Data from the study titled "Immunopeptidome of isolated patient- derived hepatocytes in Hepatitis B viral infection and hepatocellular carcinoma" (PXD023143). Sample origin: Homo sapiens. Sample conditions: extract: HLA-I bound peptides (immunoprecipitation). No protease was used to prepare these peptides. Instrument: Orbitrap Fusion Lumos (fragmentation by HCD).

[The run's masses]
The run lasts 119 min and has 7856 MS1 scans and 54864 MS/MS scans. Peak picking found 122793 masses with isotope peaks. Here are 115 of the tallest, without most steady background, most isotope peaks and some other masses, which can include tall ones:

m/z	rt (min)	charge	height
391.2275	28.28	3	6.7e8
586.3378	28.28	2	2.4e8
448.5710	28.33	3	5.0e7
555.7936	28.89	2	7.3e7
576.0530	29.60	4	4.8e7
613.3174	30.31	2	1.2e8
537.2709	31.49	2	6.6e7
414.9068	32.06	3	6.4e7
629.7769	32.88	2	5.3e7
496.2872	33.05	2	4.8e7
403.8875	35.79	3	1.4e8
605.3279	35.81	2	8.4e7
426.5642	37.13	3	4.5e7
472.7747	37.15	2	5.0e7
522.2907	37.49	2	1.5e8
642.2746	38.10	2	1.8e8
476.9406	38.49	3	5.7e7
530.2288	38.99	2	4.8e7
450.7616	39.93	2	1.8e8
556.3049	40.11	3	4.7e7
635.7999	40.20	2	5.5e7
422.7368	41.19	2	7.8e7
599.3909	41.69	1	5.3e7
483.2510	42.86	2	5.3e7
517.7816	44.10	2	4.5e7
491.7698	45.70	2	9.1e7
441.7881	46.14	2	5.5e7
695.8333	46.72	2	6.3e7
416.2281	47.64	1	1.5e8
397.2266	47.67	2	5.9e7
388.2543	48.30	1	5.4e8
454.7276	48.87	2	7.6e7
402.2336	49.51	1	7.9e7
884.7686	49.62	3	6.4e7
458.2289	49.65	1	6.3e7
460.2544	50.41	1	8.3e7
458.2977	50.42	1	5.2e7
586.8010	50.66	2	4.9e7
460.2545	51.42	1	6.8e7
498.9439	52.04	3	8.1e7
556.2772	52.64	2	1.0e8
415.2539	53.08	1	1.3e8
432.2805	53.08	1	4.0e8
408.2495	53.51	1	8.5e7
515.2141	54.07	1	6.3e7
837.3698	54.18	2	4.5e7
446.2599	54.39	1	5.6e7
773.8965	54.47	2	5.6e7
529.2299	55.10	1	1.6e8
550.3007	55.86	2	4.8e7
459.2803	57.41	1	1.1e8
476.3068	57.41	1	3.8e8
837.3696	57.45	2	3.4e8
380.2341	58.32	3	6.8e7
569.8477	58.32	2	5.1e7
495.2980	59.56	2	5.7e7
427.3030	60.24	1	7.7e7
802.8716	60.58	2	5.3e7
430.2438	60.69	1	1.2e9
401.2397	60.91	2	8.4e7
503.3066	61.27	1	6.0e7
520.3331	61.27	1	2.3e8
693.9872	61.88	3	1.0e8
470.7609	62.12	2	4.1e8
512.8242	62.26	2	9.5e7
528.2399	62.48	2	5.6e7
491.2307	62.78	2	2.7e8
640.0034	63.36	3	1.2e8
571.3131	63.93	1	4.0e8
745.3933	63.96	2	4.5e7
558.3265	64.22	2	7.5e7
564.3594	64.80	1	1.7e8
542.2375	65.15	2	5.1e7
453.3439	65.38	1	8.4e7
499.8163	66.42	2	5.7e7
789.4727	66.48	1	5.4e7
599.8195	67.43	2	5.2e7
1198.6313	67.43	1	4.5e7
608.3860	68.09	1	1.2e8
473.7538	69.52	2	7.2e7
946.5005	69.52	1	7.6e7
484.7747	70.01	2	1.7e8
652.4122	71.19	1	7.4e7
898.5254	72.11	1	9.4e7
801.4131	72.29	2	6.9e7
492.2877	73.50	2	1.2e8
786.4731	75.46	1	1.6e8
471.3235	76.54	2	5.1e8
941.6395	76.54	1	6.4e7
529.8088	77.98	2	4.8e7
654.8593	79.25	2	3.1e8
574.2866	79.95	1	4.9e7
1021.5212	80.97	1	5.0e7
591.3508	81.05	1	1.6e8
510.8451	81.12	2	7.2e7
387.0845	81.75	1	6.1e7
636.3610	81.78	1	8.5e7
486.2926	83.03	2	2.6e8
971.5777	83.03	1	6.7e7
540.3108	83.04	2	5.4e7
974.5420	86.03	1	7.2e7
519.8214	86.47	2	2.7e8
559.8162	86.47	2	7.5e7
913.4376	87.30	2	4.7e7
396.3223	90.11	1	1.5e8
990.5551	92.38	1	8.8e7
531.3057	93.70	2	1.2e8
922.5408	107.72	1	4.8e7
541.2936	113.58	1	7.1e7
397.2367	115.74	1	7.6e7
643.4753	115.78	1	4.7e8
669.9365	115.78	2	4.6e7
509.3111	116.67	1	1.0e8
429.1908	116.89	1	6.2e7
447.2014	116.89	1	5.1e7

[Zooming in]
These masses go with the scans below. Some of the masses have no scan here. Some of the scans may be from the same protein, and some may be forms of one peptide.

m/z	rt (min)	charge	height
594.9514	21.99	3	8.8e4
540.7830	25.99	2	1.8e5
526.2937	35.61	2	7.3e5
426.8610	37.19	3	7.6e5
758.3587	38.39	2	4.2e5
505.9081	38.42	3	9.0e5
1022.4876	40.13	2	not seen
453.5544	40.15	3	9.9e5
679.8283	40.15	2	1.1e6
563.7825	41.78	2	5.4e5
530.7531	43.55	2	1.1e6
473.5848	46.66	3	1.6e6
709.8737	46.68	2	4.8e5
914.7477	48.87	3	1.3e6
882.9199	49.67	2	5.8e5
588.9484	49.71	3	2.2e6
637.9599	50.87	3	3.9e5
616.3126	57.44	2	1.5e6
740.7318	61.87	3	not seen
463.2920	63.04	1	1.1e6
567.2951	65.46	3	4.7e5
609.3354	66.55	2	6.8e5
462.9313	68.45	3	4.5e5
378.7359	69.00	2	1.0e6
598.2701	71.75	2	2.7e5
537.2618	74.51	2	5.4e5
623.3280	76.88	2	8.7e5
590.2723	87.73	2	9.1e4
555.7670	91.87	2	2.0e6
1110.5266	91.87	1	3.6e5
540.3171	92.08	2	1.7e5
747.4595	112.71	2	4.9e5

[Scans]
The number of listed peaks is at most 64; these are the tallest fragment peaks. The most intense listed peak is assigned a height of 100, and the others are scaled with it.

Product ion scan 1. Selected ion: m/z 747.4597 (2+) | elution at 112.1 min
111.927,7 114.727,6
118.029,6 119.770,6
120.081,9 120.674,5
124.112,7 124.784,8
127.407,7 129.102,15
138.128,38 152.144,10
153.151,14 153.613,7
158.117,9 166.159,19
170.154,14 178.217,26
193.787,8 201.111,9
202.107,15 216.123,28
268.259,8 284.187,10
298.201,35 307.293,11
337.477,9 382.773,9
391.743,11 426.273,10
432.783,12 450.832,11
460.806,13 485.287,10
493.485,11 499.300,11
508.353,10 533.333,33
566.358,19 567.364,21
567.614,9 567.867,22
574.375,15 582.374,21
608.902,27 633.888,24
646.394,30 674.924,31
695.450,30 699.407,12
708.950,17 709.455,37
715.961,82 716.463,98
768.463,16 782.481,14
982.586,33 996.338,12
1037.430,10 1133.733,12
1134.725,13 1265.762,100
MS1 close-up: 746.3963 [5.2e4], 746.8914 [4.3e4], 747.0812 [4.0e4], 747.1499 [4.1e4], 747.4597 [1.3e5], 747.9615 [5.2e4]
Top candidate: not identified

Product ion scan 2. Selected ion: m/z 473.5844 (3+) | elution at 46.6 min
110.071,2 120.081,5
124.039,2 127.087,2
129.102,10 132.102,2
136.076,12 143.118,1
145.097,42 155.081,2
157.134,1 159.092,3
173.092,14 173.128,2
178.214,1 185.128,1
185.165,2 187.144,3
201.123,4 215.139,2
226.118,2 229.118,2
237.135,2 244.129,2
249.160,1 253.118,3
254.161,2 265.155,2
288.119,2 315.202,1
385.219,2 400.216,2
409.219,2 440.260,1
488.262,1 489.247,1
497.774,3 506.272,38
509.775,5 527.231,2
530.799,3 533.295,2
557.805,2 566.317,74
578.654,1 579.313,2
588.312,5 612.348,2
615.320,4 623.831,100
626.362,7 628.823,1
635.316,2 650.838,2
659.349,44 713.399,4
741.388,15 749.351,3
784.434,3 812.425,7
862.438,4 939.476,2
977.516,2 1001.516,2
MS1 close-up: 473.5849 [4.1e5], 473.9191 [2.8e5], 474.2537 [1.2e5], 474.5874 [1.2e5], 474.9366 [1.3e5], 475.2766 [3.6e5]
Top candidate: TADLRLNEPRYA (high)
From: Electron transfer flavoprotein subunit beta (ETFB, P38117)
Assignments:
110.071,2(?) 120.081,5(?)
124.039,2(?) 127.087,2(?)
129.102,10(?) 132.102,2(?)
136.076,12(immonium Y) 143.118,1(?)
145.097,42(a_2) 155.081,2(b_2-H2O)
157.134,1(?) 159.092,3(?)
173.092,14(b_2) 173.128,2(?)
178.214,1(?) 185.128,1(?)
185.165,2(?) 187.144,3(?)
201.123,4(DL-CO internal) 215.139,2(?)
226.118,2(?) 229.118,2(DL internal)
237.135,2(?) 244.129,2(?)
249.160,1(?) 253.118,3(y_2)
254.161,2(PR internal) 265.155,2(?)
288.119,2(b_3) 315.202,1(?)
385.219,2(DLR internal) 400.216,2(?)
409.219,2(y_3) 440.260,1(?)
488.262,1(y_4-H2O) 489.247,1(y_4-NH3)
497.774,3(?) 506.272,38(y_4)
509.775,5(y_8^2) 527.231,2(?)
530.799,3(?) 533.295,2(?)
557.805,2(y_9-NH3^2) 566.317,74(y_9^2)
578.654,1(?) 579.313,2(?)
588.312,5(?) 612.348,2(?)
615.320,4(y_10-NH3^2) 623.831,100(y_10^2)
626.362,7(?) 628.823,1(?)
635.316,2(y_5) 650.838,2(y_11-NH3^2)
659.349,44(y_11^2) 713.399,4(?)
741.388,15(?) 749.351,3(y_6)
784.434,3(b_7) 812.425,7(?)
862.438,4(y_7) 939.476,2(?)
977.516,2(?) 1001.516,2(y_8-NH3)

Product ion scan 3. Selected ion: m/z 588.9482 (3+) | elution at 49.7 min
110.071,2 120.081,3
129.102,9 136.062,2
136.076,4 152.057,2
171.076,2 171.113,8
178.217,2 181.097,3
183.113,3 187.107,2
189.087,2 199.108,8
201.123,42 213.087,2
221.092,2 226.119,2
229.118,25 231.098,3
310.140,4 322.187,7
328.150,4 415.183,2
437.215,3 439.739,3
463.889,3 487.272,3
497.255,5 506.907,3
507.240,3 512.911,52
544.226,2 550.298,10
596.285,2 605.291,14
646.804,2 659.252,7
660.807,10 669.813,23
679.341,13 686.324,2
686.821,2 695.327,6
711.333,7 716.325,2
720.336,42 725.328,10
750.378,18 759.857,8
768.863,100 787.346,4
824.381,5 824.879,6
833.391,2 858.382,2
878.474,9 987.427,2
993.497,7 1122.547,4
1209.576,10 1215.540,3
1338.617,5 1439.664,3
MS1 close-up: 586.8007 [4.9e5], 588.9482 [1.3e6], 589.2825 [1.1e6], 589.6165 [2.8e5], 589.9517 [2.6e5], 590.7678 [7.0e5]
Top candidate: VEPTESEDKAELDRF (high)
From: Glycine dehydrogenase (decarboxylating), mitochondrial (GLDC, P23378)
Assignments:
110.071,2(?) 120.081,3(immonium F)
129.102,9(?) 136.062,2(?)
136.076,4(?) 152.057,2(?)
171.076,2(?) 171.113,8(PT-CO internal)
178.217,2(?) 181.097,3(PT-H2O internal)
183.113,3(?) 187.107,2(?)
189.087,2(?) 199.108,8(PT internal)
201.123,42(a_2) 213.087,2(TE-H2O internal)
221.092,2(?) 226.119,2(?)
229.118,25(b_2) 231.098,3(TE internal)
310.140,4(EPT-H2O internal) 322.187,7(y_2)
328.150,4(EPT internal) 415.183,2(PTES internal)
437.215,3(y_3) 439.739,3(y_7^2)
463.889,3(?) 487.272,3(?)
497.255,5(y_8^2) 506.907,3(?)
507.240,3(?) 512.911,52(y_13^3)
544.226,2(PTESE internal) 550.298,10(y_4)
596.285,2(y_10-H2O^2) 605.291,14(y_10^2)
646.804,2(?) 659.252,7(PTESED internal)
660.807,10(y_11-H2O^2) 669.813,23(y_11^2)
679.341,13(y_5) 686.324,2(?)
686.821,2(?) 695.327,6(?)
711.333,7(y_12-H2O^2) 716.325,2(?)
720.336,42(y_12^2) 725.328,10(?)
750.378,18(y_6) 759.857,8(y_13-H2O^2)
768.863,100(y_13^2) 787.346,4(?)
824.381,5(y_14-H2O^2) 824.879,6(y_14-NH3^2)
833.391,2(y_14^2) 858.382,2(?)
878.474,9(y_7) 987.427,2(?)
993.497,7(y_8) 1122.547,4(y_9)
1209.576,10(y_10) 1215.540,3(b_11)
1338.617,5(y_11) 1439.664,3(y_12)

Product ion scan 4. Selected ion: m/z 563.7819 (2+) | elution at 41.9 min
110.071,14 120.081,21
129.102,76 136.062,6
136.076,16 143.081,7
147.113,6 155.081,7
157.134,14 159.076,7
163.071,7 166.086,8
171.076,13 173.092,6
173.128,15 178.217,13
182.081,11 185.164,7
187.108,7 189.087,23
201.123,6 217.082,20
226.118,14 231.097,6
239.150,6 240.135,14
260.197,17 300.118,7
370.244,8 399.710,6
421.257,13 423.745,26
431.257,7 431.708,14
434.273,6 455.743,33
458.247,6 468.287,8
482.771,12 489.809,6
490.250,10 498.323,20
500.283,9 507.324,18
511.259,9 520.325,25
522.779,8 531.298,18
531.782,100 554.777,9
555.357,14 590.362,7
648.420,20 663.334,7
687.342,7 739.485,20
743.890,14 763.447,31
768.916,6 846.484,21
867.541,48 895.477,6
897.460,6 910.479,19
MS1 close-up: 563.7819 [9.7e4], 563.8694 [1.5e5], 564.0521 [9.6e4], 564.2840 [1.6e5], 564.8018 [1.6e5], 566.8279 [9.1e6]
Top candidate: SEM[+15.9949]DKVRVF (high)
From: Protein-arginine deiminase type-4 (PADI4, Q9UM07)
Assignments:
110.071,14(?) 120.081,21(immonium F)
129.102,76(?) 136.062,6(?)
136.076,16(?) 143.081,7(?)
147.113,6(?) 155.081,7(?)
157.134,14(?) 159.076,7(?)
163.071,7(?) 166.086,8(y_1)
171.076,13(?) 173.092,6(?)
173.128,15(?) 178.217,13(?)
182.081,11(?) 185.164,7(?)
187.108,7(?) 189.087,23(a_2)
201.123,6(?) 217.082,20(b_2)
226.118,14(?) 231.097,6(?)
239.150,6(?) 240.135,14(?)
260.197,17(?) 300.118,7(b_3-CH4SO)
370.244,8(?) 399.710,6(?)
421.257,13(y_3) 423.745,26(y_7-CH4SO^2)
431.257,7(?) 431.708,14(b_7^2)
434.273,6(?) 455.743,33(y_7^2)
458.247,6(?) 468.287,8(?)
482.771,12(?) 489.809,6(?)
490.250,10(?) 498.323,20(?)
500.283,9(?) 507.324,18(?)
511.259,9(y_8-H2O^2) 520.325,25(y_4)
522.779,8(?) 531.298,18(?)
531.782,100(parent-CH4SO^2) 554.777,9(parent-H2O^2)
555.357,14(?) 590.362,7(?)
648.420,20(y_5) 663.334,7(?)
687.342,7(?) 739.485,20(?)
743.890,14(?) 763.447,31(y_6)
768.916,6(?) 846.484,21(y_7-CH4SO)
867.541,48(?) 895.477,6(?)
897.460,6(?) 910.479,19(y_7)

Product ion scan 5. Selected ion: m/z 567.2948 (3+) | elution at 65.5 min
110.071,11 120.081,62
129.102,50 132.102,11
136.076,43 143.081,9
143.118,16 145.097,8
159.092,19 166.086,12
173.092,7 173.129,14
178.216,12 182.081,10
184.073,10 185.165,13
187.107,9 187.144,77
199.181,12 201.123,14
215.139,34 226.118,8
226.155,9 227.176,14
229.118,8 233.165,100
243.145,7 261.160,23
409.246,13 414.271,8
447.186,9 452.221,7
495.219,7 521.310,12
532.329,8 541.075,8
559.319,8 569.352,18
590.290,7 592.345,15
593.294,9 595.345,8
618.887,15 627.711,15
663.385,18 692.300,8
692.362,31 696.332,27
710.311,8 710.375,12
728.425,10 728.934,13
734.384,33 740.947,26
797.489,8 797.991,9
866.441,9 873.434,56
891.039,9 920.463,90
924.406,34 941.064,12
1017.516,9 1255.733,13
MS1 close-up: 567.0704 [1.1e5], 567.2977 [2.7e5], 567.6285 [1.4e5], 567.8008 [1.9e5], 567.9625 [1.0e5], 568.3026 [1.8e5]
Top candidate: EEHVQSVDIAAFNKI (high)
From: Elongation factor 1-delta (EEF1D, P29692)
Assignments:
110.071,11(immonium H) 120.081,62(immonium F)
129.102,50(?) 132.102,11(y_1)
136.076,43(?) 143.081,9(?)
143.118,16(?) 145.097,8(?)
159.092,19(?) 166.086,12(?)
173.092,7(?) 173.129,14(?)
178.216,12(?) 182.081,10(?)
184.073,10(?) 185.165,13(?)
187.107,9(?) 187.144,77(?)
199.181,12(?) 201.123,14(?)
215.139,34(?) 226.118,8(?)
226.155,9(?) 227.176,14(?)
229.118,8(?) 233.165,100(?)
243.145,7(?) 261.160,23(y_4^2)
409.246,13(?) 414.271,8(?)
447.186,9(?) 452.221,7(?)
495.219,7(b_4) 521.310,12(y_4)
532.329,8(?) 541.075,8(?)
559.319,8(?) 569.352,18(?)
590.290,7(b_11^2) 592.345,15(y_5)
593.294,9(?) 595.345,8(?)
618.887,15(?) 627.711,15(?)
663.385,18(y_6) 692.300,8(b_6-H2O)
692.362,31(?) 696.332,27(?)
710.311,8(b_6) 710.375,12(?)
728.425,10(?) 728.934,13(?)
734.384,33(?) 740.947,26(?)
797.489,8(?) 797.991,9(?)
866.441,9(?) 873.434,56(?)
891.039,9(?) 920.463,90(?)
924.406,34(b_8) 941.064,12(?)
1017.516,9(?) 1255.733,13(?)

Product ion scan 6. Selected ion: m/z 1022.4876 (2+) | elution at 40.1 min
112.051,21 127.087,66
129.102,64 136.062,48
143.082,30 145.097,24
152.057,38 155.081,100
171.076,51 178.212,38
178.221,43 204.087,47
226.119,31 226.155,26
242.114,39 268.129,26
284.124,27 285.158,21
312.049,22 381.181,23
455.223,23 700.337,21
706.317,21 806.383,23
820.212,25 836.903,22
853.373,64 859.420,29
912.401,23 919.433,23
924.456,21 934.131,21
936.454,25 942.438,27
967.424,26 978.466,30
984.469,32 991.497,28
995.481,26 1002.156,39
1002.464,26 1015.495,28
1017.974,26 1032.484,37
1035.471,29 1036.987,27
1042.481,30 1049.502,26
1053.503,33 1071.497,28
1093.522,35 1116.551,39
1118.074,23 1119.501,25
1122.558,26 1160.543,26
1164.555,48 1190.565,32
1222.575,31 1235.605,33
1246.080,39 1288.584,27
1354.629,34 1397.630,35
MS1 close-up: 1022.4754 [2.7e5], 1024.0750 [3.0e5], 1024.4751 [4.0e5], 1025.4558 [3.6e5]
Top candidate: not identified

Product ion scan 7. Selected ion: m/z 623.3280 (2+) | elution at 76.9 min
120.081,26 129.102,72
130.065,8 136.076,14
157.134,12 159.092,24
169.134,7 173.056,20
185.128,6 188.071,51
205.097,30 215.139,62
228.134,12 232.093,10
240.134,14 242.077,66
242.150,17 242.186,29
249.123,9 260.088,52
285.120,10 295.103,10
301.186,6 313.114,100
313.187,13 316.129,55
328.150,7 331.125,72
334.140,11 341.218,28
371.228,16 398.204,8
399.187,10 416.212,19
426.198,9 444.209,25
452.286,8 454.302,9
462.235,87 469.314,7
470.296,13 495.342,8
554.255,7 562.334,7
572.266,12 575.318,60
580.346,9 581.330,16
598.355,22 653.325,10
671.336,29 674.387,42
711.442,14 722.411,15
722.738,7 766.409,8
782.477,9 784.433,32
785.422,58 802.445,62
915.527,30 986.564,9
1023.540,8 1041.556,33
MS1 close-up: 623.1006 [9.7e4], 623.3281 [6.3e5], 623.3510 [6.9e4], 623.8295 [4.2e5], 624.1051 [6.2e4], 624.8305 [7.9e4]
Top candidate: DGSAIQVLKEW (high)
From: SPATS2-like protein (SPATS2L, Q9NUQ6)
Assignments:
120.081,26(?) 129.102,72(?)
130.065,8(?) 136.076,14(?)
157.134,12(AI-CO internal) 159.092,24(immonium W)
169.134,7(?) 173.056,20(b_2)
185.128,6(AI internal) 188.071,51(?)
205.097,30(y_1) 215.139,62(?)
228.134,12(QV internal) 232.093,10(a_3)
240.134,14(?) 242.077,66(b_3-H2O)
242.150,17(IQ internal) 242.186,29(LK internal)
249.123,9(?) 260.088,52(b_3)
285.120,10(?) 295.103,10(?)
301.186,6(?) 313.114,100(b_4-H2O)
313.187,13(AIQ internal) 316.129,55(y_2-H2O)
328.150,7(?) 331.125,72(b_4)
334.140,11(y_2) 341.218,28(IQV internal)
371.228,16(LKE internal) 398.204,8(?)
399.187,10(?) 416.212,19(a_5)
426.198,9(b_5-H2O) 444.209,25(b_5)
452.286,8(?) 454.302,9(IQVL internal)
462.235,87(y_3) 469.314,7(QVLK internal)
470.296,13(VLKE internal) 495.342,8(?)
554.255,7(b_6-H2O) 562.334,7(?)
572.266,12(b_6) 575.318,60(y_4)
580.346,9(?) 581.330,16(?)
598.355,22(?) 653.325,10(b_7-H2O)
671.336,29(b_7) 674.387,42(y_5)
711.442,14(?) 722.411,15(?)
722.738,7(?) 766.409,8(b_8-H2O)
782.477,9(?) 784.433,32(?)
785.422,58(y_6-NH3) 802.445,62(y_6)
915.527,30(y_7) 986.564,9(y_8)
1023.540,8(b_10-H2O) 1041.556,33(b_10)

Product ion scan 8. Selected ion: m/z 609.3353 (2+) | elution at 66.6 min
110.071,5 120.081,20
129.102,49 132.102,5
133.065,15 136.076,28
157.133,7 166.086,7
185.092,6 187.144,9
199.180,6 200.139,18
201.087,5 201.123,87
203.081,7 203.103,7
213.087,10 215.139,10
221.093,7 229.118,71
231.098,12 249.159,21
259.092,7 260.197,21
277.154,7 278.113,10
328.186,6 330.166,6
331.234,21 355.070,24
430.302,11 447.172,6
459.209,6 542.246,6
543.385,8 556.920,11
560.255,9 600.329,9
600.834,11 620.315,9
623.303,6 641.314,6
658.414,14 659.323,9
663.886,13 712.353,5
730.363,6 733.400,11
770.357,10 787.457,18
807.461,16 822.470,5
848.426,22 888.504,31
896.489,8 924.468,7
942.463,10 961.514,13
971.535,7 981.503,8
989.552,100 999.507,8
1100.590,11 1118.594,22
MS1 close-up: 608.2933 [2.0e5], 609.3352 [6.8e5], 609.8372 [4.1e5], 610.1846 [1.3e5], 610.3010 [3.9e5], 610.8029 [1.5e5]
Top candidate: VETTEDLVAKL (high)
From: Electron transfer flavoprotein subunit beta (ETFB, P38117)
Assignments:
110.071,5(?) 120.081,20(?)
129.102,49(?) 132.102,5(y_1)
133.065,15(?) 136.076,28(?)
157.133,7(?) 166.086,7(?)
185.092,6(TT-H2O internal) 187.144,9(?)
199.180,6(?) 200.139,18(AK internal)
201.087,5(?) 201.123,87(a_2)
203.081,7(?) 203.103,7(TT internal)
213.087,10(ET-H2O internal) 215.139,10(?)
221.093,7(?) 229.118,71(b_2)
231.098,12(ET internal) 249.159,21(?)
259.092,7(?) 260.197,21(y_2)
277.154,7(?) 278.113,10(?)
328.186,6(DLV internal) 330.166,6(b_3)
331.234,21(y_3) 355.070,24(?)
430.302,11(y_4) 447.172,6(TTED internal)
459.209,6(TEDL internal) 542.246,6(b_5-H2O)
543.385,8(y_5) 556.920,11(?)
560.255,9(b_5) 600.329,9(parent-H2O^2)
600.834,11(parent-H2O^2+i) 620.315,9(?)
623.303,6(?) 641.314,6(?)
658.414,14(y_6) 659.323,9(?)
663.886,13(?) 712.353,5(?)
730.363,6(?) 733.400,11(?)
770.357,10(b_7-H2O) 787.457,18(y_7)
807.461,16(?) 822.470,5(?)
848.426,22(?) 888.504,31(y_8)
896.489,8(?) 924.468,7(?)
942.463,10(?) 961.514,13(?)
971.535,7(y_9-H2O) 981.503,8(?)
989.552,100(y_9) 999.507,8(?)
1100.590,11(y_10-H2O) 1118.594,22(y_10)

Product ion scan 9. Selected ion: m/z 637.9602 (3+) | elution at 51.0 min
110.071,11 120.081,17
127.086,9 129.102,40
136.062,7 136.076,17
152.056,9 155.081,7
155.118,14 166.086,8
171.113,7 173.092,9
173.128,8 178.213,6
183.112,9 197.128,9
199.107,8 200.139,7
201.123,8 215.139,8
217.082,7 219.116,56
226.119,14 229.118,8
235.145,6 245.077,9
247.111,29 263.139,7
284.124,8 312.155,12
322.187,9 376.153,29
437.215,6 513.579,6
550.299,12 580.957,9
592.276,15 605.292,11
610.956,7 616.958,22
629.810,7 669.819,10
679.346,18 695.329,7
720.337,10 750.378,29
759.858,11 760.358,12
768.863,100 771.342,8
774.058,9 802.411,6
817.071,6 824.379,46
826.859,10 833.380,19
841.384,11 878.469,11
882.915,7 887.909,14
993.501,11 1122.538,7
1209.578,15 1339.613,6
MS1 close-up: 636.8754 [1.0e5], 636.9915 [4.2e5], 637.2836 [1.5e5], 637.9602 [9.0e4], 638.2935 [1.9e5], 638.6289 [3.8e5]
Relative to scan 3, the neutral mass is about 147.04 Da heavier. Shared peaks include scan 3's y_8, y_9, y_10, y_10^2, y_11^2, y_12^2, y_13^2 and y_14^2. Moved by the same mass: that scan's b_2 to 376.153 (b_3 here).
Top candidate: M[+15.9949]VEPTESEDKAELDRF (high)
From: Glycine dehydrogenase (decarboxylating), mitochondrial (GLDC, P23378)
Assignments:
110.071,11(?) 120.081,17(immonium F)
127.086,9(?) 129.102,40(?)
136.062,7(?) 136.076,17(?)
152.056,9(?) 155.081,7(?)
155.118,14(?) 166.086,8(y_1)
171.113,7(PT-CO internal) 173.092,9(?)
173.128,8(?) 178.213,6(?)
183.112,9(b_2-CH4SO) 197.128,9(?)
199.107,8(PT internal) 200.139,7(KA internal)
201.123,8(VE-CO internal) 215.139,8(?)
217.082,7(ES internal) 219.116,56(a_2)
226.119,14(?) 229.118,8(VE internal)
235.145,6(?) 245.077,9(ED internal)
247.111,29(b_2) 263.139,7(?)
284.124,8(?) 312.155,12(b_3-CH4SO)
322.187,9(y_2) 376.153,29(b_3)
437.215,6(y_3) 513.579,6(?)
550.299,12(y_4) 580.957,9(?)
592.276,15(?) 605.292,11(y_10^2)
610.956,7(?) 616.958,22(?)
629.810,7(?) 669.819,10(y_11^2)
679.346,18(y_5) 695.329,7(?)
720.337,10(y_12^2) 750.378,29(y_6)
759.858,11(y_13-H2O^2) 760.358,12(y_13-NH3^2)
768.863,100(y_13^2) 771.342,8(?)
774.058,9(?) 802.411,6(?)
817.071,6(?) 824.379,46(y_14-H2O^2)
826.859,10(?) 833.380,19(y_14^2)
841.384,11(?) 878.469,11(y_7)
882.915,7(y_15^2) 887.909,14(?)
993.501,11(y_8) 1122.538,7(y_9)
1209.578,15(y_10) 1339.613,6(?)

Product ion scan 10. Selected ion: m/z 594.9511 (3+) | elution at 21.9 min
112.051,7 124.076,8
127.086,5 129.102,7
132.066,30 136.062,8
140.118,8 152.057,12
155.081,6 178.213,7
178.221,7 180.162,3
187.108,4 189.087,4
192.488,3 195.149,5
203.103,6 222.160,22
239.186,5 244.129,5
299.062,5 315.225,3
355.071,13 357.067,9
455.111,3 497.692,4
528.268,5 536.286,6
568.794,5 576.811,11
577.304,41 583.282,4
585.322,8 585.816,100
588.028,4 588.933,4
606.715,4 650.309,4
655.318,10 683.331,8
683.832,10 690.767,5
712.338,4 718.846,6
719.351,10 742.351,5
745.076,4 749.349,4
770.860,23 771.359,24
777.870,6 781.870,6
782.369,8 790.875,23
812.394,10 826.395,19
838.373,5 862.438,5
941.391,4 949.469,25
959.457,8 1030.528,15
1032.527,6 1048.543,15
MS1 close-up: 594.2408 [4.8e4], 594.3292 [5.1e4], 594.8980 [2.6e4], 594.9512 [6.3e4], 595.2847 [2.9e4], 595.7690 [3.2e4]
Top candidate: unidentified

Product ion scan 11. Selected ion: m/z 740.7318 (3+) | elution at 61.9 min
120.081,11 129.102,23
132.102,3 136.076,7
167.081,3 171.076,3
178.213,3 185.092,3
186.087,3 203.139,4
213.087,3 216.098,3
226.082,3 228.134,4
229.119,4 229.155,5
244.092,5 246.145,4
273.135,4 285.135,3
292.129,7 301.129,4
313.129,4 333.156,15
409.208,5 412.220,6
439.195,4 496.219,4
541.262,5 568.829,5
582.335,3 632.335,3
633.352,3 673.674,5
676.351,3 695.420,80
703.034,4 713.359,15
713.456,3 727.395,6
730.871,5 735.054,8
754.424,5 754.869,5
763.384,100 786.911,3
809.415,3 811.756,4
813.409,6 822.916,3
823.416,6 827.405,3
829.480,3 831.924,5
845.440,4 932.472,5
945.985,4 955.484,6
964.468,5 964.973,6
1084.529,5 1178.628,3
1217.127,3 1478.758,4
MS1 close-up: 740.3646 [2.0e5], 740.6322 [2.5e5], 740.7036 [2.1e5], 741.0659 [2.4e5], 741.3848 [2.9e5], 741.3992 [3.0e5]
Top candidate: RQEIADIEEGRIDPRVNPL (fairly high)
From: Glycine dehydrogenase (decarboxylating), mitochondrial (GLDC, P23378)
Assignments:
120.081,11(?) 129.102,23(?)
132.102,3(y_1) 136.076,7(?)
167.081,3(?) 171.076,3(?)
178.213,3(?) 185.092,3(DP-CO internal)
186.087,3(?) 203.139,4(?)
213.087,3(DP internal) 216.098,3(?)
226.082,3(?) 228.134,4(?)
229.119,4(DI internal) 229.155,5(y_2)
244.092,5(?) 246.145,4(?)
273.135,4(?) 285.135,3(?)
292.129,7(?) 301.129,4(?)
313.129,4(?) 333.156,15(?)
409.208,5(?) 412.220,6(?)
439.195,4(?) 496.219,4(?)
541.262,5(?) 568.829,5(y_10^2)
582.335,3(?) 632.335,3(?)
633.352,3(y_11^2) 673.674,5(?)
676.351,3(?) 695.420,80(y_6)
703.034,4(?) 713.359,15(b_6)
713.456,3(?) 727.395,6(?)
730.871,5(?) 735.054,8(parent-NH3^3)
754.424,5(?) 754.869,5(b_13-NH3^2)
763.384,100(b_13^2) 786.911,3(?)
809.415,3(b_7-NH3) 811.756,4(?)
813.409,6(?) 822.916,3(?)
823.416,6(?) 827.405,3(?)
829.480,3(?) 831.924,5(?)
845.440,4(?) 932.472,5(?)
945.985,4(?) 955.484,6(b_8)
964.468,5(?) 964.973,6(?)
1084.529,5(b_9) 1178.628,3(?)
1217.127,3(?) 1478.758,4(?)

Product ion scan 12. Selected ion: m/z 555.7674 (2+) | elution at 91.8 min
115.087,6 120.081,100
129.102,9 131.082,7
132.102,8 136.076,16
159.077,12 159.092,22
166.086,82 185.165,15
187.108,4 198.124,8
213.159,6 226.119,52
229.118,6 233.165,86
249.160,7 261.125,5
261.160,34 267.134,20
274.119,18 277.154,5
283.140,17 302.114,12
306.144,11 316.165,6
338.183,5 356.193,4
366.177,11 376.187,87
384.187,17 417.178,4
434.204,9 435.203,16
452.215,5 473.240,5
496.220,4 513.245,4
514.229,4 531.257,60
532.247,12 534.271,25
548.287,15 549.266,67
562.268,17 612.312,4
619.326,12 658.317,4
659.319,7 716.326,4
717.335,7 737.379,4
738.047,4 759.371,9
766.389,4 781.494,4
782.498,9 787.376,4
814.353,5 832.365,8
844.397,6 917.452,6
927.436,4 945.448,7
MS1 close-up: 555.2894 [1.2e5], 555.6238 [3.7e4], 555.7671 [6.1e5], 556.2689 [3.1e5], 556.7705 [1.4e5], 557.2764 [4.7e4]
Top candidate: FLDWPQGTF (high)
From: Electron transfer flavoprotein subunit beta (ETFB, P38117)
Assignments:
115.087,6(?) 120.081,100(immonium F)
129.102,9(?) 131.082,7(GT-CO internal)
132.102,8(?) 136.076,16(?)
159.077,12(GT internal) 159.092,22(immonium W)
166.086,82(y_1) 185.165,15(?)
187.108,4(?) 198.124,8(PQ-CO internal)
213.159,6(?) 226.119,52(PQ internal)
229.118,6(LD internal) 233.165,86(a_2)
249.160,7(?) 261.125,5(?)
261.160,34(b_2) 267.134,20(y_2)
274.119,18(DW-CO internal) 277.154,5(?)
283.140,17(PQG internal) 302.114,12(DW internal)
306.144,11(y_3-H2O) 316.165,6(?)
338.183,5(?) 356.193,4(?)
366.177,11(?) 376.187,87(b_3)
384.187,17(PQGT internal) 417.178,4(?)
434.204,9(y_4-H2O) 435.203,16(?)
452.215,5(y_4) 473.240,5(?)
496.220,4(?) 513.245,4(?)
514.229,4(?) 531.257,60(y_5-H2O)
532.247,12(?) 534.271,25(a_4)
548.287,15(?) 549.266,67(y_5)
562.268,17(b_4) 612.312,4(?)
619.326,12(?) 658.317,4(?)
659.319,7(b_5) 716.326,4(?)
717.335,7(y_6-H2O) 737.379,4(?)
738.047,4(?) 759.371,9(?)
766.389,4(?) 781.494,4(?)
782.498,9(?) 787.376,4(b_6)
814.353,5(?) 832.365,8(y_7-H2O)
844.397,6(b_7) 917.452,6(a_8)
927.436,4(b_8-H2O) 945.448,7(b_8)

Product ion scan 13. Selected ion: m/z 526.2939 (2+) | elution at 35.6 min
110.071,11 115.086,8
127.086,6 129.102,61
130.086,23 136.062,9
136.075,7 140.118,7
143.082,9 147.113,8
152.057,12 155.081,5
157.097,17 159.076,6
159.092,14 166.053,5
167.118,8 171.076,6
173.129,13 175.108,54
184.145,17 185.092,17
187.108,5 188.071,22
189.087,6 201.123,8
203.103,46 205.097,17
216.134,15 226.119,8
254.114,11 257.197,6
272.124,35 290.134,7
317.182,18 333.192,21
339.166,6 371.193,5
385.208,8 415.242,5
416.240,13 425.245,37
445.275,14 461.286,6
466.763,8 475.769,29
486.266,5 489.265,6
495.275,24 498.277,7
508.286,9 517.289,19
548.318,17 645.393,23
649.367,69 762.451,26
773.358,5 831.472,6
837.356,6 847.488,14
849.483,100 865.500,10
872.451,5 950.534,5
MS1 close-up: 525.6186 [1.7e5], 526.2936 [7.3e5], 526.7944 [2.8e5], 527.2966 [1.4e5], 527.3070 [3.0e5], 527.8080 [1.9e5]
Top candidate: TTSITSKKW (high)
From: FYN-binding protein 1 (FYB1, O15117)
Assignments:
110.071,11(?) 115.086,8(?)
127.086,6(?) 129.102,61(?)
130.086,23(?) 136.062,9(?)
136.075,7(?) 140.118,7(?)
143.082,9(?) 147.113,8(?)
152.057,12(?) 155.081,5(?)
157.097,17(?) 159.076,6(?)
159.092,14(immonium W) 166.053,5(?)
167.118,8(?) 171.076,6(TS-H2O internal)
173.129,13(SI-CO internal) 175.108,54(a_2)
184.145,17(?) 185.092,17(b_2-H2O)
187.108,5(?) 188.071,22(?)
189.087,6(TS internal) 201.123,8(SI internal)
203.103,46(b_2) 205.097,17(y_1)
216.134,15(SK internal) 226.119,8(?)
254.114,11(?) 257.197,6(KK internal)
272.124,35(b_3-H2O) 290.134,7(b_3)
317.182,18(TSK internal) 333.192,21(y_2)
339.166,6(?) 371.193,5(?)
385.208,8(b_4-H2O) 415.242,5(b_8-H2O^2)
416.240,13(y_7-H2O^2) 425.245,37(y_7^2)
445.275,14(TSKK internal) 461.286,6(y_3)
466.763,8(y_8-H2O^2) 475.769,29(y_8^2)
486.266,5(?) 489.265,6(?)
495.275,24(?) 498.277,7(?)
508.286,9(?) 517.289,19(parent-H2O^2)
548.318,17(y_4) 645.393,23(?)
649.367,69(y_5) 762.451,26(y_6)
773.358,5(?) 831.472,6(y_7-H2O)
837.356,6(?) 847.488,14(b_8)
849.483,100(y_7) 865.500,10(?)
872.451,5(?) 950.534,5(y_8)

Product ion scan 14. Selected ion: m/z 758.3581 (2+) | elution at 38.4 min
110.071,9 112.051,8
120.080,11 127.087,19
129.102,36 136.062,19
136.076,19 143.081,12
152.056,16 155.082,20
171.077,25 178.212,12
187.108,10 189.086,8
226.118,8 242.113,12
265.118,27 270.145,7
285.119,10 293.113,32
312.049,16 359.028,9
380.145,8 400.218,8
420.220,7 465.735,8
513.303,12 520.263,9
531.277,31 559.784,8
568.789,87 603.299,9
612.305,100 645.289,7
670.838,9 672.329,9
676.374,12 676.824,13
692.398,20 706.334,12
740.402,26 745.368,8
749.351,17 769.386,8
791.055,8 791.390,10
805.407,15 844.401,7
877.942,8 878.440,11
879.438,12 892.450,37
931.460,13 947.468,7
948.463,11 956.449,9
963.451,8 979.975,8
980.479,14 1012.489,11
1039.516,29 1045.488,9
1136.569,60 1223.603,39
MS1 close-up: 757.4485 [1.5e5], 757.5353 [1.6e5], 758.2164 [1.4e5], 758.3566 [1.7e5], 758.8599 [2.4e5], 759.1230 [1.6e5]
Top candidate: YESPFSEQKRASS (high)
From: Glycine dehydrogenase (decarboxylating), mitochondrial (GLDC, P23378)
Assignments:
110.071,9(?) 112.051,8(?)
120.080,11(immonium F) 127.087,19(?)
129.102,36(?) 136.062,19(?)
136.076,19(immonium Y) 143.081,12(?)
152.056,16(?) 155.082,20(?)
171.077,25(?) 178.212,12(?)
187.108,10(?) 189.086,8(?)
226.118,8(?) 242.113,12(?)
265.118,27(a_2) 270.145,7(?)
285.119,10(?) 293.113,32(b_2)
312.049,16(?) 359.028,9(?)
380.145,8(b_3) 400.218,8(?)
420.220,7(y_4) 465.735,8(?)
513.303,12(?) 520.263,9(y_9^2)
531.277,31(?) 559.784,8(y_10-H2O^2)
568.789,87(y_10^2) 603.299,9(y_11-H2O^2)
612.305,100(y_11^2) 645.289,7(?)
670.838,9(?) 672.329,9(?)
676.374,12(y_6) 676.824,13(y_12^2)
692.398,20(?) 706.334,12(?)
740.402,26(?) 745.368,8(?)
749.351,17(parent-H2O^2) 769.386,8(?)
791.055,8(?) 791.390,10(?)
805.407,15(?) 844.401,7(?)
877.942,8(?) 878.440,11(?)
879.438,12(?) 892.450,37(y_8)
931.460,13(?) 947.468,7(?)
948.463,11(?) 956.449,9(?)
963.451,8(?) 979.975,8(?)
980.479,14(?) 1012.489,11(?)
1039.516,29(y_9) 1045.488,9(?)
1136.569,60(y_10) 1223.603,39(y_11)

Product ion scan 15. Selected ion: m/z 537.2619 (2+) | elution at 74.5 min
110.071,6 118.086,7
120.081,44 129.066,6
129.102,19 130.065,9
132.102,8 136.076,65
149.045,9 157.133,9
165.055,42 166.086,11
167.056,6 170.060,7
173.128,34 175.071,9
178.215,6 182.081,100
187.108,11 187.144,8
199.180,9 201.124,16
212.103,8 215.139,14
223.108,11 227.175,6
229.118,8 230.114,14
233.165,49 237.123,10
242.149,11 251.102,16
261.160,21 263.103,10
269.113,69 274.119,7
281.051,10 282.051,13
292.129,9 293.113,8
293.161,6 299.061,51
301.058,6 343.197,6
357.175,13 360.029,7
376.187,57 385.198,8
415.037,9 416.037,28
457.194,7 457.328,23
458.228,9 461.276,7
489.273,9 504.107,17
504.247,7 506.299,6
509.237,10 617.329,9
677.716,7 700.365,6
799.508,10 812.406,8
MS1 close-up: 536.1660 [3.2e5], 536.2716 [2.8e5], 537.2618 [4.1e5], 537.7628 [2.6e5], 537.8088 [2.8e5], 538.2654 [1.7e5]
Top candidate: LFDLQTSSY (high)
From: Tetratricopeptide repeat protein 28 (TTC28, Q96AY4)
Assignments:
110.071,6(?) 118.086,7(?)
120.081,44(immonium F) 129.066,6(?)
129.102,19(?) 130.065,9(?)
132.102,8(?) 136.076,65(immonium Y)
149.045,9(?) 157.133,9(?)
165.055,42(?) 166.086,11(?)
167.056,6(?) 170.060,7(?)
173.128,34(?) 175.071,9(SS internal)
178.215,6(?) 182.081,100(y_1)
187.108,11(?) 187.144,8(?)
199.180,9(?) 201.124,16(DL-CO internal)
212.103,8(QT-H2O internal) 215.139,14(?)
223.108,11(?) 227.175,6(?)
229.118,8(DL internal) 230.114,14(QT internal)
233.165,49(a_2) 237.123,10(?)
242.149,11(LQ internal) 251.102,16(y_2-H2O)
261.160,21(b_2) 263.103,10(FD internal)
269.113,69(y_2) 274.119,7(?)
281.051,10(?) 282.051,13(?)
292.129,9(?) 293.113,8(?)
293.161,6(?) 299.061,51(?)
301.058,6(?) 343.197,6(LQT internal)
357.175,13(DLQ internal) 360.029,7(?)
376.187,57(b_3) 385.198,8(?)
415.037,9(?) 416.037,28(?)
457.194,7(y_4) 457.328,23(?)
458.228,9(DLQT internal) 461.276,7(a_4)
489.273,9(b_4) 504.107,17(?)
504.247,7(FDLQ internal) 506.299,6(?)
509.237,10(?) 617.329,9(b_5)
677.716,7(?) 700.365,6(b_6-H2O)
799.508,10(?) 812.406,8(?)

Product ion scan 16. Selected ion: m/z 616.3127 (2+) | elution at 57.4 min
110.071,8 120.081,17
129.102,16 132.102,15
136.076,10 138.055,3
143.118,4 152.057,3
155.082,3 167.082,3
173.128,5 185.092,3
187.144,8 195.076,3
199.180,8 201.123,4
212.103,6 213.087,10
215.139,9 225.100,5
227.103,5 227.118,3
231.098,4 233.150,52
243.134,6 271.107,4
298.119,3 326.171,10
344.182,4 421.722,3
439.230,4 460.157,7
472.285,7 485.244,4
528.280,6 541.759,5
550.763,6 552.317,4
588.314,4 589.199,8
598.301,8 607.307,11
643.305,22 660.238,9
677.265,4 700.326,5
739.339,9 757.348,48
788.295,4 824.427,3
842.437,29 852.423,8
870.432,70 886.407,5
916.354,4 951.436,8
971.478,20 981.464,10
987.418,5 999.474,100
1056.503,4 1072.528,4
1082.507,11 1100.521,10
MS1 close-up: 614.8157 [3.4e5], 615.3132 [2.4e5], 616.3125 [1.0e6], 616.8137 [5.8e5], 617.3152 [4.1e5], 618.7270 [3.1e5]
Top candidate: EREIDGGLETL (high)
From: Electron transfer flavoprotein subunit beta (ETFB, P38117)
Assignments:
110.071,8(?) 120.081,17(?)
129.102,16(?) 132.102,15(y_1)
136.076,10(?) 138.055,3(?)
143.118,4(?) 152.057,3(?)
155.082,3(?) 167.082,3(?)
173.128,5(?) 185.092,3(?)
187.144,8(?) 195.076,3(?)
199.180,8(?) 201.123,4(?)
212.103,6(?) 213.087,10(ET-H2O internal)
215.139,9(y_2-H2O) 225.100,5(?)
227.103,5(?) 227.118,3(?)
231.098,4(ET internal) 233.150,52(y_2)
243.134,6(EI internal) 271.107,4(?)
298.119,3(?) 326.171,10(?)
344.182,4(y_3-H2O) 421.722,3(?)
439.230,4(?) 460.157,7(?)
472.285,7(?) 485.244,4(?)
528.280,6(b_4) 541.759,5(b_10-H2O^2)
550.763,6(b_10^2) 552.317,4(?)
588.314,4(?) 589.199,8(?)
598.301,8(?) 607.307,11(parent-H2O^2)
643.305,22(b_5) 660.238,9(?)
677.265,4(?) 700.326,5(b_6)
739.339,9(b_7-H2O) 757.348,48(b_7)
788.295,4(?) 824.427,3(?)
842.437,29(a_8) 852.423,8(b_8-H2O)
870.432,70(b_8) 886.407,5(?)
916.354,4(?) 951.436,8(?)
971.478,20(a_9) 981.464,10(b_9-H2O)
987.418,5(?) 999.474,100(b_9)
1056.503,4(?) 1072.528,4(a_10)
1082.507,11(b_10-H2O) 1100.521,10(b_10)

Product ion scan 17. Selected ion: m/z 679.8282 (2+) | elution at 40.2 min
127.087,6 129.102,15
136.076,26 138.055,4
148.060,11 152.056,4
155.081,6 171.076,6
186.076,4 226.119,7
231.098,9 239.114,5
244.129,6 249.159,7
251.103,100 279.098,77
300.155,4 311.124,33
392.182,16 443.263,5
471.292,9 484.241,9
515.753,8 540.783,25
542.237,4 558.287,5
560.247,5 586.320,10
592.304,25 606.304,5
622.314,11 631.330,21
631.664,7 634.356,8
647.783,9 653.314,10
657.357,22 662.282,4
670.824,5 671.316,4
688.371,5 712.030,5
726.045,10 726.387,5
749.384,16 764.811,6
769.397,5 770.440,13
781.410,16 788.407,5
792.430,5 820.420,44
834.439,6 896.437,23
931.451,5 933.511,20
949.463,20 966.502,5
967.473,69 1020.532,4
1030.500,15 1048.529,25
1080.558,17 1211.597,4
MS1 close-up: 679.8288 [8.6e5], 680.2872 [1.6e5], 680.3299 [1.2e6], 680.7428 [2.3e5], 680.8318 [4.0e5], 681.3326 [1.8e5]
Top candidate: DYIADKKDVYE (high)
From: Acyl carrier protein, mitochondrial (NDUFAB1, O14561)
Assignments:
127.087,6(?) 129.102,15(?)
136.076,26(immonium Y) 138.055,4(?)
148.060,11(y_1) 152.056,4(?)
155.081,6(?) 171.076,6(?)
186.076,4(?) 226.119,7(?)
231.098,9(?) 239.114,5(?)
244.129,6(DK internal) 249.159,7(?)
251.103,100(a_2) 279.098,77(b_2)
300.155,4(IAD internal) 311.124,33(y_2)
392.182,16(b_3) 443.263,5(ADKK internal)
471.292,9(KKDV internal) 484.241,9(y_8^2)
515.753,8(?) 540.783,25(y_9^2)
542.237,4(?) 558.287,5(?)
560.247,5(?) 586.320,10(?)
592.304,25(?) 606.304,5(b_10^2)
622.314,11(y_10^2) 631.330,21(?)
631.664,7(?) 634.356,8(?)
647.783,9(?) 653.314,10(y_5)
657.357,22(?) 662.282,4(?)
670.824,5(parent-H2O^2) 671.316,4(parent-NH3^2)
688.371,5(?) 712.030,5(?)
726.045,10(?) 726.387,5(?)
749.384,16(?) 764.811,6(?)
769.397,5(?) 770.440,13(?)
781.410,16(y_6) 788.407,5(?)
792.430,5(?) 820.420,44(?)
834.439,6(b_7) 896.437,23(y_7)
931.451,5(b_8-H2O) 933.511,20(?)
949.463,20(b_8) 966.502,5(?)
967.473,69(y_8) 1020.532,4(a_9)
1030.500,15(?) 1048.529,25(b_9)
1080.558,17(y_9) 1211.597,4(b_10)

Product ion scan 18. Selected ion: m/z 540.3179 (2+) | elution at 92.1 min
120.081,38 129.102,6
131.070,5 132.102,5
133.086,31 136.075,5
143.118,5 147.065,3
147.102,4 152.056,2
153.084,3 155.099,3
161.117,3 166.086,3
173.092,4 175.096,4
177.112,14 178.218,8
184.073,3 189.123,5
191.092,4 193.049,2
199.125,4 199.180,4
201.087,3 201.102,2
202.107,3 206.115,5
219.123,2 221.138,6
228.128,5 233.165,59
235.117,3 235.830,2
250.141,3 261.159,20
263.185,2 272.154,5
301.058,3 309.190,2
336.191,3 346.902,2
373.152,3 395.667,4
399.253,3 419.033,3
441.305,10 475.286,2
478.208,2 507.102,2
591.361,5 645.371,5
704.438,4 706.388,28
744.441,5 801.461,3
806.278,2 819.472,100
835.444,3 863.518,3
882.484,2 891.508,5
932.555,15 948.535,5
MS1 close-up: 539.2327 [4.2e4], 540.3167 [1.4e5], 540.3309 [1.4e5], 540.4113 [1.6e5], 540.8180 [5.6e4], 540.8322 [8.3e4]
Top candidate: FLIDRVFGI (high)
From: Lysosomal dipeptide transporter MFSD1 (MFSD1, Q9H3U5)
Assignments:
120.081,38(immonium F) 129.102,6(?)
131.070,5(?) 132.102,5(y_1)
133.086,31(?) 136.075,5(?)
143.118,5(?) 147.065,3(?)
147.102,4(?) 152.056,2(?)
153.084,3(?) 155.099,3(?)
161.117,3(?) 166.086,3(?)
173.092,4(?) 175.096,4(?)
177.112,14(?) 178.218,8(?)
184.073,3(?) 189.123,5(y_2)
191.092,4(?) 193.049,2(?)
199.125,4(?) 199.180,4(?)
201.087,3(?) 201.102,2(?)
202.107,3(?) 206.115,5(?)
219.123,2(?) 221.138,6(?)
228.128,5(?) 233.165,59(a_2)
235.117,3(?) 235.830,2(?)
250.141,3(?) 261.159,20(b_2)
263.185,2(?) 272.154,5(?)
301.058,3(?) 309.190,2(?)
336.191,3(y_3) 346.902,2(?)
373.152,3(?) 395.667,4(?)
399.253,3(?) 419.033,3(?)
441.305,10(?) 475.286,2(?)
478.208,2(?) 507.102,2(?)
591.361,5(y_5) 645.371,5(b_5)
704.438,4(?) 706.388,28(y_6)
744.441,5(b_6) 801.461,3(y_7-H2O)
806.278,2(?) 819.472,100(y_7)
835.444,3(?) 863.518,3(a_7)
882.484,2(?) 891.508,5(b_7)
932.555,15(y_8) 948.535,5(b_8)

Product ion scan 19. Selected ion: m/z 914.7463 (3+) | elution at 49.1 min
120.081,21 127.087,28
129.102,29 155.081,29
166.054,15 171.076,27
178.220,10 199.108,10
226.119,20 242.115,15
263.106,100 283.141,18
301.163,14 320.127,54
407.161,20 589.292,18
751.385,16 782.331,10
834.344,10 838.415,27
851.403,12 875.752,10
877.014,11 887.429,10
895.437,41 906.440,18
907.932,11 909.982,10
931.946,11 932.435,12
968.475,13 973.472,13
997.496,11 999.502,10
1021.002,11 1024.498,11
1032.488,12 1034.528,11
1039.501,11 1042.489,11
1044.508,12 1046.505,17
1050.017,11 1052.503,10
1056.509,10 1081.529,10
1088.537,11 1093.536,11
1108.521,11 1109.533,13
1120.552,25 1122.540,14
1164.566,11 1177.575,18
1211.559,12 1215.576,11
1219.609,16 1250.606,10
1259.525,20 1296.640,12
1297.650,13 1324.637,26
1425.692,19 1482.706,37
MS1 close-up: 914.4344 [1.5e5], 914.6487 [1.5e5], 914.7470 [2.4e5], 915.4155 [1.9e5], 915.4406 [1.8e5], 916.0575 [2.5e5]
Top candidate: not identified

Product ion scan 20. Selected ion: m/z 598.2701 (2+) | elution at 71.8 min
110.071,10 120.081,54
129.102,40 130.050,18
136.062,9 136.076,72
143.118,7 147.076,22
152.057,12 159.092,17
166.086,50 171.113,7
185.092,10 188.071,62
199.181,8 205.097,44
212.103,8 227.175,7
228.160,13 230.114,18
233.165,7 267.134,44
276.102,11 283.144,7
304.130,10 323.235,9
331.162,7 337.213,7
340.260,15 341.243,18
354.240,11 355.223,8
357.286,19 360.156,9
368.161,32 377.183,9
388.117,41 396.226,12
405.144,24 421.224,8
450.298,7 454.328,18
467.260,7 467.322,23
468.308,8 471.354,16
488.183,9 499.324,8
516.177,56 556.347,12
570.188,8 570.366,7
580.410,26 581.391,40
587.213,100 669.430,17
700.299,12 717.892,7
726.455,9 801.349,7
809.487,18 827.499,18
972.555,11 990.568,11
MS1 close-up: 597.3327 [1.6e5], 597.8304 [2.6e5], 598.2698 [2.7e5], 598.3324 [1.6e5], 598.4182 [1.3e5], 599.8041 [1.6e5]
Top candidate: [-17.0265]-QEM[+15.9949]QALTQTF (high)
From: Fasciculation and elongation protein zeta-1 (FEZ1, Q99689)
Assignments:
110.071,10(?) 120.081,54(immonium F)
129.102,40(?) 130.050,18(?)
136.062,9(?) 136.076,72(?)
143.118,7(?) 147.076,22(?)
152.057,12(?) 159.092,17(?)
166.086,50(y_1) 171.113,7(?)
185.092,10(?) 188.071,62(?)
199.181,8(?) 205.097,44(?)
212.103,8(?) 227.175,7(?)
228.160,13(?) 230.114,18(?)
233.165,7(?) 267.134,44(y_2)
276.102,11(?) 283.144,7(?)
304.130,10(?) 323.235,9(?)
331.162,7(TQT internal) 337.213,7(?)
340.260,15(?) 341.243,18(?)
354.240,11(?) 355.223,8(?)
357.286,19(?) 360.156,9(?)
368.161,32(?) 377.183,9(y_3-H2O)
388.117,41(b_3) 396.226,12(?)
405.144,24(EM[+15.9949]Q internal) 421.224,8(?)
450.298,7(?) 454.328,18(?)
467.260,7(?) 467.322,23(?)
468.308,8(?) 471.354,16(?)
488.183,9(a_4) 499.324,8(?)
516.177,56(b_4) 556.347,12(?)
570.188,8(b_5-NH3) 570.366,7(?)
580.410,26(?) 581.391,40(?)
587.213,100(b_5) 669.430,17(?)
700.299,12(b_6) 717.892,7(?)
726.455,9(?) 801.349,7(b_7)
809.487,18(?) 827.499,18(?)
972.555,11(?) 990.568,11(?)

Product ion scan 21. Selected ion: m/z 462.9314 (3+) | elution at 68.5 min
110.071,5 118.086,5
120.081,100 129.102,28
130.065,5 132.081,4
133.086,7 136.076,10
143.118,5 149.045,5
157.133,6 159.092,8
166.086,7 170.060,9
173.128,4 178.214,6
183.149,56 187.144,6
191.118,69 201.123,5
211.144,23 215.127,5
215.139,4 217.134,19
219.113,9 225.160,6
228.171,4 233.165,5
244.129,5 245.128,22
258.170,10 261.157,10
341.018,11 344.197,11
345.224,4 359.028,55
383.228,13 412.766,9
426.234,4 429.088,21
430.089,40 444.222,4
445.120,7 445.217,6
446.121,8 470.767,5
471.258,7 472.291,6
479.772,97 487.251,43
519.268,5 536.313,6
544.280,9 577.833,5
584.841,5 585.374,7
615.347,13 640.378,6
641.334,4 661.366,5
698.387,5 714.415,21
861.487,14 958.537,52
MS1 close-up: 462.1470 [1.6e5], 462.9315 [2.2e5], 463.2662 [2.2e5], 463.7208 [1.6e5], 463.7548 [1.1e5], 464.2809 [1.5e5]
Top candidate: AFPLPFVKPENK (high)
From: Glycine dehydrogenase (decarboxylating), mitochondrial (GLDC, P23378)
Assignments:
110.071,5(?) 118.086,5(?)
120.081,100(immonium F) 129.102,28(y_1-H2O)
130.065,5(?) 132.081,4(?)
133.086,7(?) 136.076,10(?)
143.118,5(?) 149.045,5(?)
157.133,6(?) 159.092,8(?)
166.086,7(?) 170.060,9(?)
173.128,4(?) 178.214,6(?)
183.149,56(PL-CO internal) 187.144,6(?)
191.118,69(a_2) 201.123,5(?)
211.144,23(PL internal) 215.127,5(?)
215.139,4(?) 217.134,19(FP-CO internal)
219.113,9(b_2) 225.160,6(?)
228.171,4(VK internal) 233.165,5(?)
244.129,5(y_4^2) 245.128,22(FP internal)
258.170,10(?) 261.157,10(y_2)
341.018,11(?) 344.197,11(PFV internal)
345.224,4(?) 359.028,55(?)
383.228,13(?) 412.766,9(?)
426.234,4(?) 429.088,21(?)
430.089,40(?) 444.222,4(?)
445.120,7(?) 445.217,6(?)
446.121,8(?) 470.767,5(y_8-H2O^2)
471.258,7(y_8-NH3^2) 472.291,6(PFVK internal)
479.772,97(y_8^2) 487.251,43(y_4)
519.268,5(?) 536.313,6(y_9^2)
544.280,9(?) 577.833,5(?)
584.841,5(y_10^2) 585.374,7(?)
615.347,13(y_5) 640.378,6(?)
641.334,4(?) 661.366,5(?)
698.387,5(PFVKPE internal) 714.415,21(y_6)
861.487,14(y_7) 958.537,52(y_8)

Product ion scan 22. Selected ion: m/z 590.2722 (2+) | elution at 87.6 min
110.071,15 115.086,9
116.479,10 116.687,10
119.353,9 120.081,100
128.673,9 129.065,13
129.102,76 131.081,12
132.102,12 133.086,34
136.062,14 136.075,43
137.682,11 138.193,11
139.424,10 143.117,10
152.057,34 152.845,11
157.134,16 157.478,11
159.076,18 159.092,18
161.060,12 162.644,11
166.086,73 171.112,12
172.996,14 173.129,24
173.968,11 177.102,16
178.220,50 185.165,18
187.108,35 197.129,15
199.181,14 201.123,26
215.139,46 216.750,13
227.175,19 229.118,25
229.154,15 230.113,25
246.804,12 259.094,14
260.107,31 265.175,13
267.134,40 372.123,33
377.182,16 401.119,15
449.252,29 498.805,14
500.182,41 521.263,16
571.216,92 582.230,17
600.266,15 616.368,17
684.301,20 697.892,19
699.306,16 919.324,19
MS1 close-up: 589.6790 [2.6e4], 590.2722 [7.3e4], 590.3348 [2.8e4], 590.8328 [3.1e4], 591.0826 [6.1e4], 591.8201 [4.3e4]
Compared with scan 20, this peptide measures about 16.00 Da lighter. Shared peaks include that scan's y_1 and y_2. Moved by the same mass: scan 20's b_3 to 372.123, b_4 to 500.182, b_5 to 571.216, b_6 to 684.301.
Top candidate: [-17.0265]-QEMQALTQTF (high)
From: Fasciculation and elongation protein zeta-1 (FEZ1, Q99689)
Assignments:
110.071,15(?) 115.086,9(?)
116.479,10(?) 116.687,10(?)
119.353,9(?) 120.081,100(immonium F)
128.673,9(?) 129.065,13(?)
129.102,76(?) 131.081,12(?)
132.102,12(?) 133.086,34(?)
136.062,14(?) 136.075,43(?)
137.682,11(?) 138.193,11(?)
139.424,10(?) 143.117,10(?)
152.057,34(?) 152.845,11(?)
157.134,16(?) 157.478,11(?)
159.076,18(?) 159.092,18(?)
161.060,12(?) 162.644,11(?)
166.086,73(y_1) 171.112,12(?)
172.996,14(?) 173.129,24(?)
173.968,11(?) 177.102,16(?)
178.220,50(?) 185.165,18(?)
187.108,35(?) 197.129,15(?)
199.181,14(?) 201.123,26(?)
215.139,46(?) 216.750,13(?)
227.175,19(?) 229.118,25(?)
229.154,15(?) 230.113,25(?)
246.804,12(?) 259.094,14(?)
260.107,31(?) 265.175,13(?)
267.134,40(y_2) 372.123,33(b_3)
377.182,16(y_3-H2O) 401.119,15(?)
449.252,29(?) 498.805,14(?)
500.182,41(b_4) 521.263,16(?)
571.216,92(b_5) 582.230,17(?)
600.266,15(?) 616.368,17(?)
684.301,20(b_6) 697.892,19(?)
699.306,16(?) 919.324,19(?)

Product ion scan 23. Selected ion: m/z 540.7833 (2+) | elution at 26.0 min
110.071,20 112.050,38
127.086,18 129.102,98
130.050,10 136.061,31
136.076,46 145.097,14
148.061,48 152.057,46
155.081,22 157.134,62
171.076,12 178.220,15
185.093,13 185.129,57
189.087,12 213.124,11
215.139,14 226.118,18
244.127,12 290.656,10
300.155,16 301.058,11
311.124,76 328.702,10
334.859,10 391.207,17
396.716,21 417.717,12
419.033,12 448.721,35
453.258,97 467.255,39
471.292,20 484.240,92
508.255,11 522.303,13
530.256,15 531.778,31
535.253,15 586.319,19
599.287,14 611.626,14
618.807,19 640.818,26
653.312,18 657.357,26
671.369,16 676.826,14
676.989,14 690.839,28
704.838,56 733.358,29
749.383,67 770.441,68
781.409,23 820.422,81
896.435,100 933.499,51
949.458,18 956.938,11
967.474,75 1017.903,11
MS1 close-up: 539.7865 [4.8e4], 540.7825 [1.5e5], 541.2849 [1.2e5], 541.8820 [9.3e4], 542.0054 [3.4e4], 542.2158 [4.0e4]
Relative to scan 17, this peptide measures about 278.09 Da lighter. Recurring here: that scan's y_1, y_2, y_5, y_6, y_7, y_8 and y_8^2. Moved by the same mass, divided by the ion's charge: that scan's b_8 to 671.369 (b_6 here), b_9 to 770.441 (b_7 here), b_10 to 933.499 (b_8 here), b_10^2 to 467.255 (b_8^2 here).
Top candidate: IADKKDVYE (high)
From: Acyl carrier protein, mitochondrial (NDUFAB1, O14561)
Assignments:
110.071,20(?) 112.050,38(?)
127.086,18(?) 129.102,98(?)
130.050,10(y_1-H2O) 136.061,31(?)
136.076,46(immonium Y) 145.097,14(?)
148.061,48(y_1) 152.057,46(?)
155.081,22(?) 157.134,62(a_2)
171.076,12(?) 178.220,15(?)
185.093,13(?) 185.129,57(b_2)
189.087,12(?) 213.124,11(?)
215.139,14(?) 226.118,18(?)
244.127,12(DK internal) 290.656,10(?)
300.155,16(b_3) 301.058,11(?)
311.124,76(y_2) 328.702,10(?)
334.859,10(?) 391.207,17(y_6^2)
396.716,21(?) 417.717,12(?)
419.033,12(?) 448.721,35(y_7^2)
453.258,97(?) 467.255,39(b_8^2)
471.292,20(KKDV internal) 484.240,92(y_8^2)
508.255,11(?) 522.303,13(?)
530.256,15(?) 531.778,31(parent-H2O^2)
535.253,15(?) 586.319,19(?)
599.287,14(?) 611.626,14(?)
618.807,19(?) 640.818,26(?)
653.312,18(y_5) 657.357,26(?)
671.369,16(b_6) 676.826,14(?)
676.989,14(?) 690.839,28(?)
704.838,56(?) 733.358,29(?)
749.383,67(?) 770.441,68(b_7)
781.409,23(y_6) 820.422,81(?)
896.435,100(y_7) 933.499,51(b_8)
949.458,18(y_8-H2O) 956.938,11(?)
967.474,75(y_8) 1017.903,11(?)

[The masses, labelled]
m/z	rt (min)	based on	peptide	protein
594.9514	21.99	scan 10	not assigned	-
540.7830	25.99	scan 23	IADKKDVYE	NDUFAB1
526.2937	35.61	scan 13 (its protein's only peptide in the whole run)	TTSITSKKW	FYB1 (rests on one peptide)
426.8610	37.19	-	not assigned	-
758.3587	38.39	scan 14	YESPFSEQKRASS	GLDC
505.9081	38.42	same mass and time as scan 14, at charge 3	YESPFSEQKRASS	GLDC
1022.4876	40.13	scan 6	not assigned	-
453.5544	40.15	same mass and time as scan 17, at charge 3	DYIADKKDVYE	NDUFAB1
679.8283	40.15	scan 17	DYIADKKDVYE	NDUFAB1
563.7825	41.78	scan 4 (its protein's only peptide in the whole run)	SEM[+15.9949]DKVRVF	PADI4 (rests on one peptide)
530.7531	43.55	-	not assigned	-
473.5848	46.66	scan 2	TADLRLNEPRYA	ETFB
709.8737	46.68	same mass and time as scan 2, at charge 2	TADLRLNEPRYA	ETFB
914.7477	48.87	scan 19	not assigned	-
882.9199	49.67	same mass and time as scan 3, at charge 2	VEPTESEDKAELDRF	GLDC
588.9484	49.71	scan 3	VEPTESEDKAELDRF	GLDC
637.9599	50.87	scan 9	M[+15.9949]VEPTESEDKAELDRF	GLDC
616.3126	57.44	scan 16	EREIDGGLETL	ETFB
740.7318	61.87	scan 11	RQEIADIEEGRIDPRVNPL	GLDC
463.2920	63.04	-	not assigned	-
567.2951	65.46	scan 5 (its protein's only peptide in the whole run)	EEHVQSVDIAAFNKI	EEF1D (rests on one peptide)
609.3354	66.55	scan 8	VETTEDLVAKL	ETFB
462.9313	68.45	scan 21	AFPLPFVKPENK	GLDC
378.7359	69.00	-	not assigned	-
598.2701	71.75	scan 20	[-17.0265]-QEM[+15.9949]QALTQTF	FEZ1
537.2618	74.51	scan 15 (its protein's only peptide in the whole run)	LFDLQTSSY	TTC28 (rests on one peptide)
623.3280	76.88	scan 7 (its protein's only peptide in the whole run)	DGSAIQVLKEW	SPATS2L (rests on one peptide)
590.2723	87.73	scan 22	[-17.0265]-QEMQALTQTF	FEZ1
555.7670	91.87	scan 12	FLDWPQGTF	ETFB
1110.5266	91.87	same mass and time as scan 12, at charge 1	FLDWPQGTF	ETFB
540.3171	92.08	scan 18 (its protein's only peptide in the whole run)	FLIDRVFGI	MFSD1 (rests on one peptide)
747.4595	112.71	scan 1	not assigned	-

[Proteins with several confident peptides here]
- Scans 2, 8, 12 and 16: 4 peptides of Electron transfer flavoprotein subunit beta (ETFB, P38117). These scans cover residues 141-149, 163-173, 182-193 and 239-249 of its 255 residues.
- Scans 3, 9, 11, 14 and 21: 5 peptides of Glycine dehydrogenase (decarboxylating), mitochondrial (GLDC, P23378). These scans cover residues 904-919, 927-945, 970-981 and 1008-1020 of its 1020 residues.
- Scans 17 and 23: 2 peptides of Acyl carrier protein, mitochondrial (NDUFAB1, O14561). These scans cover residues 146-156 of its 156 residues.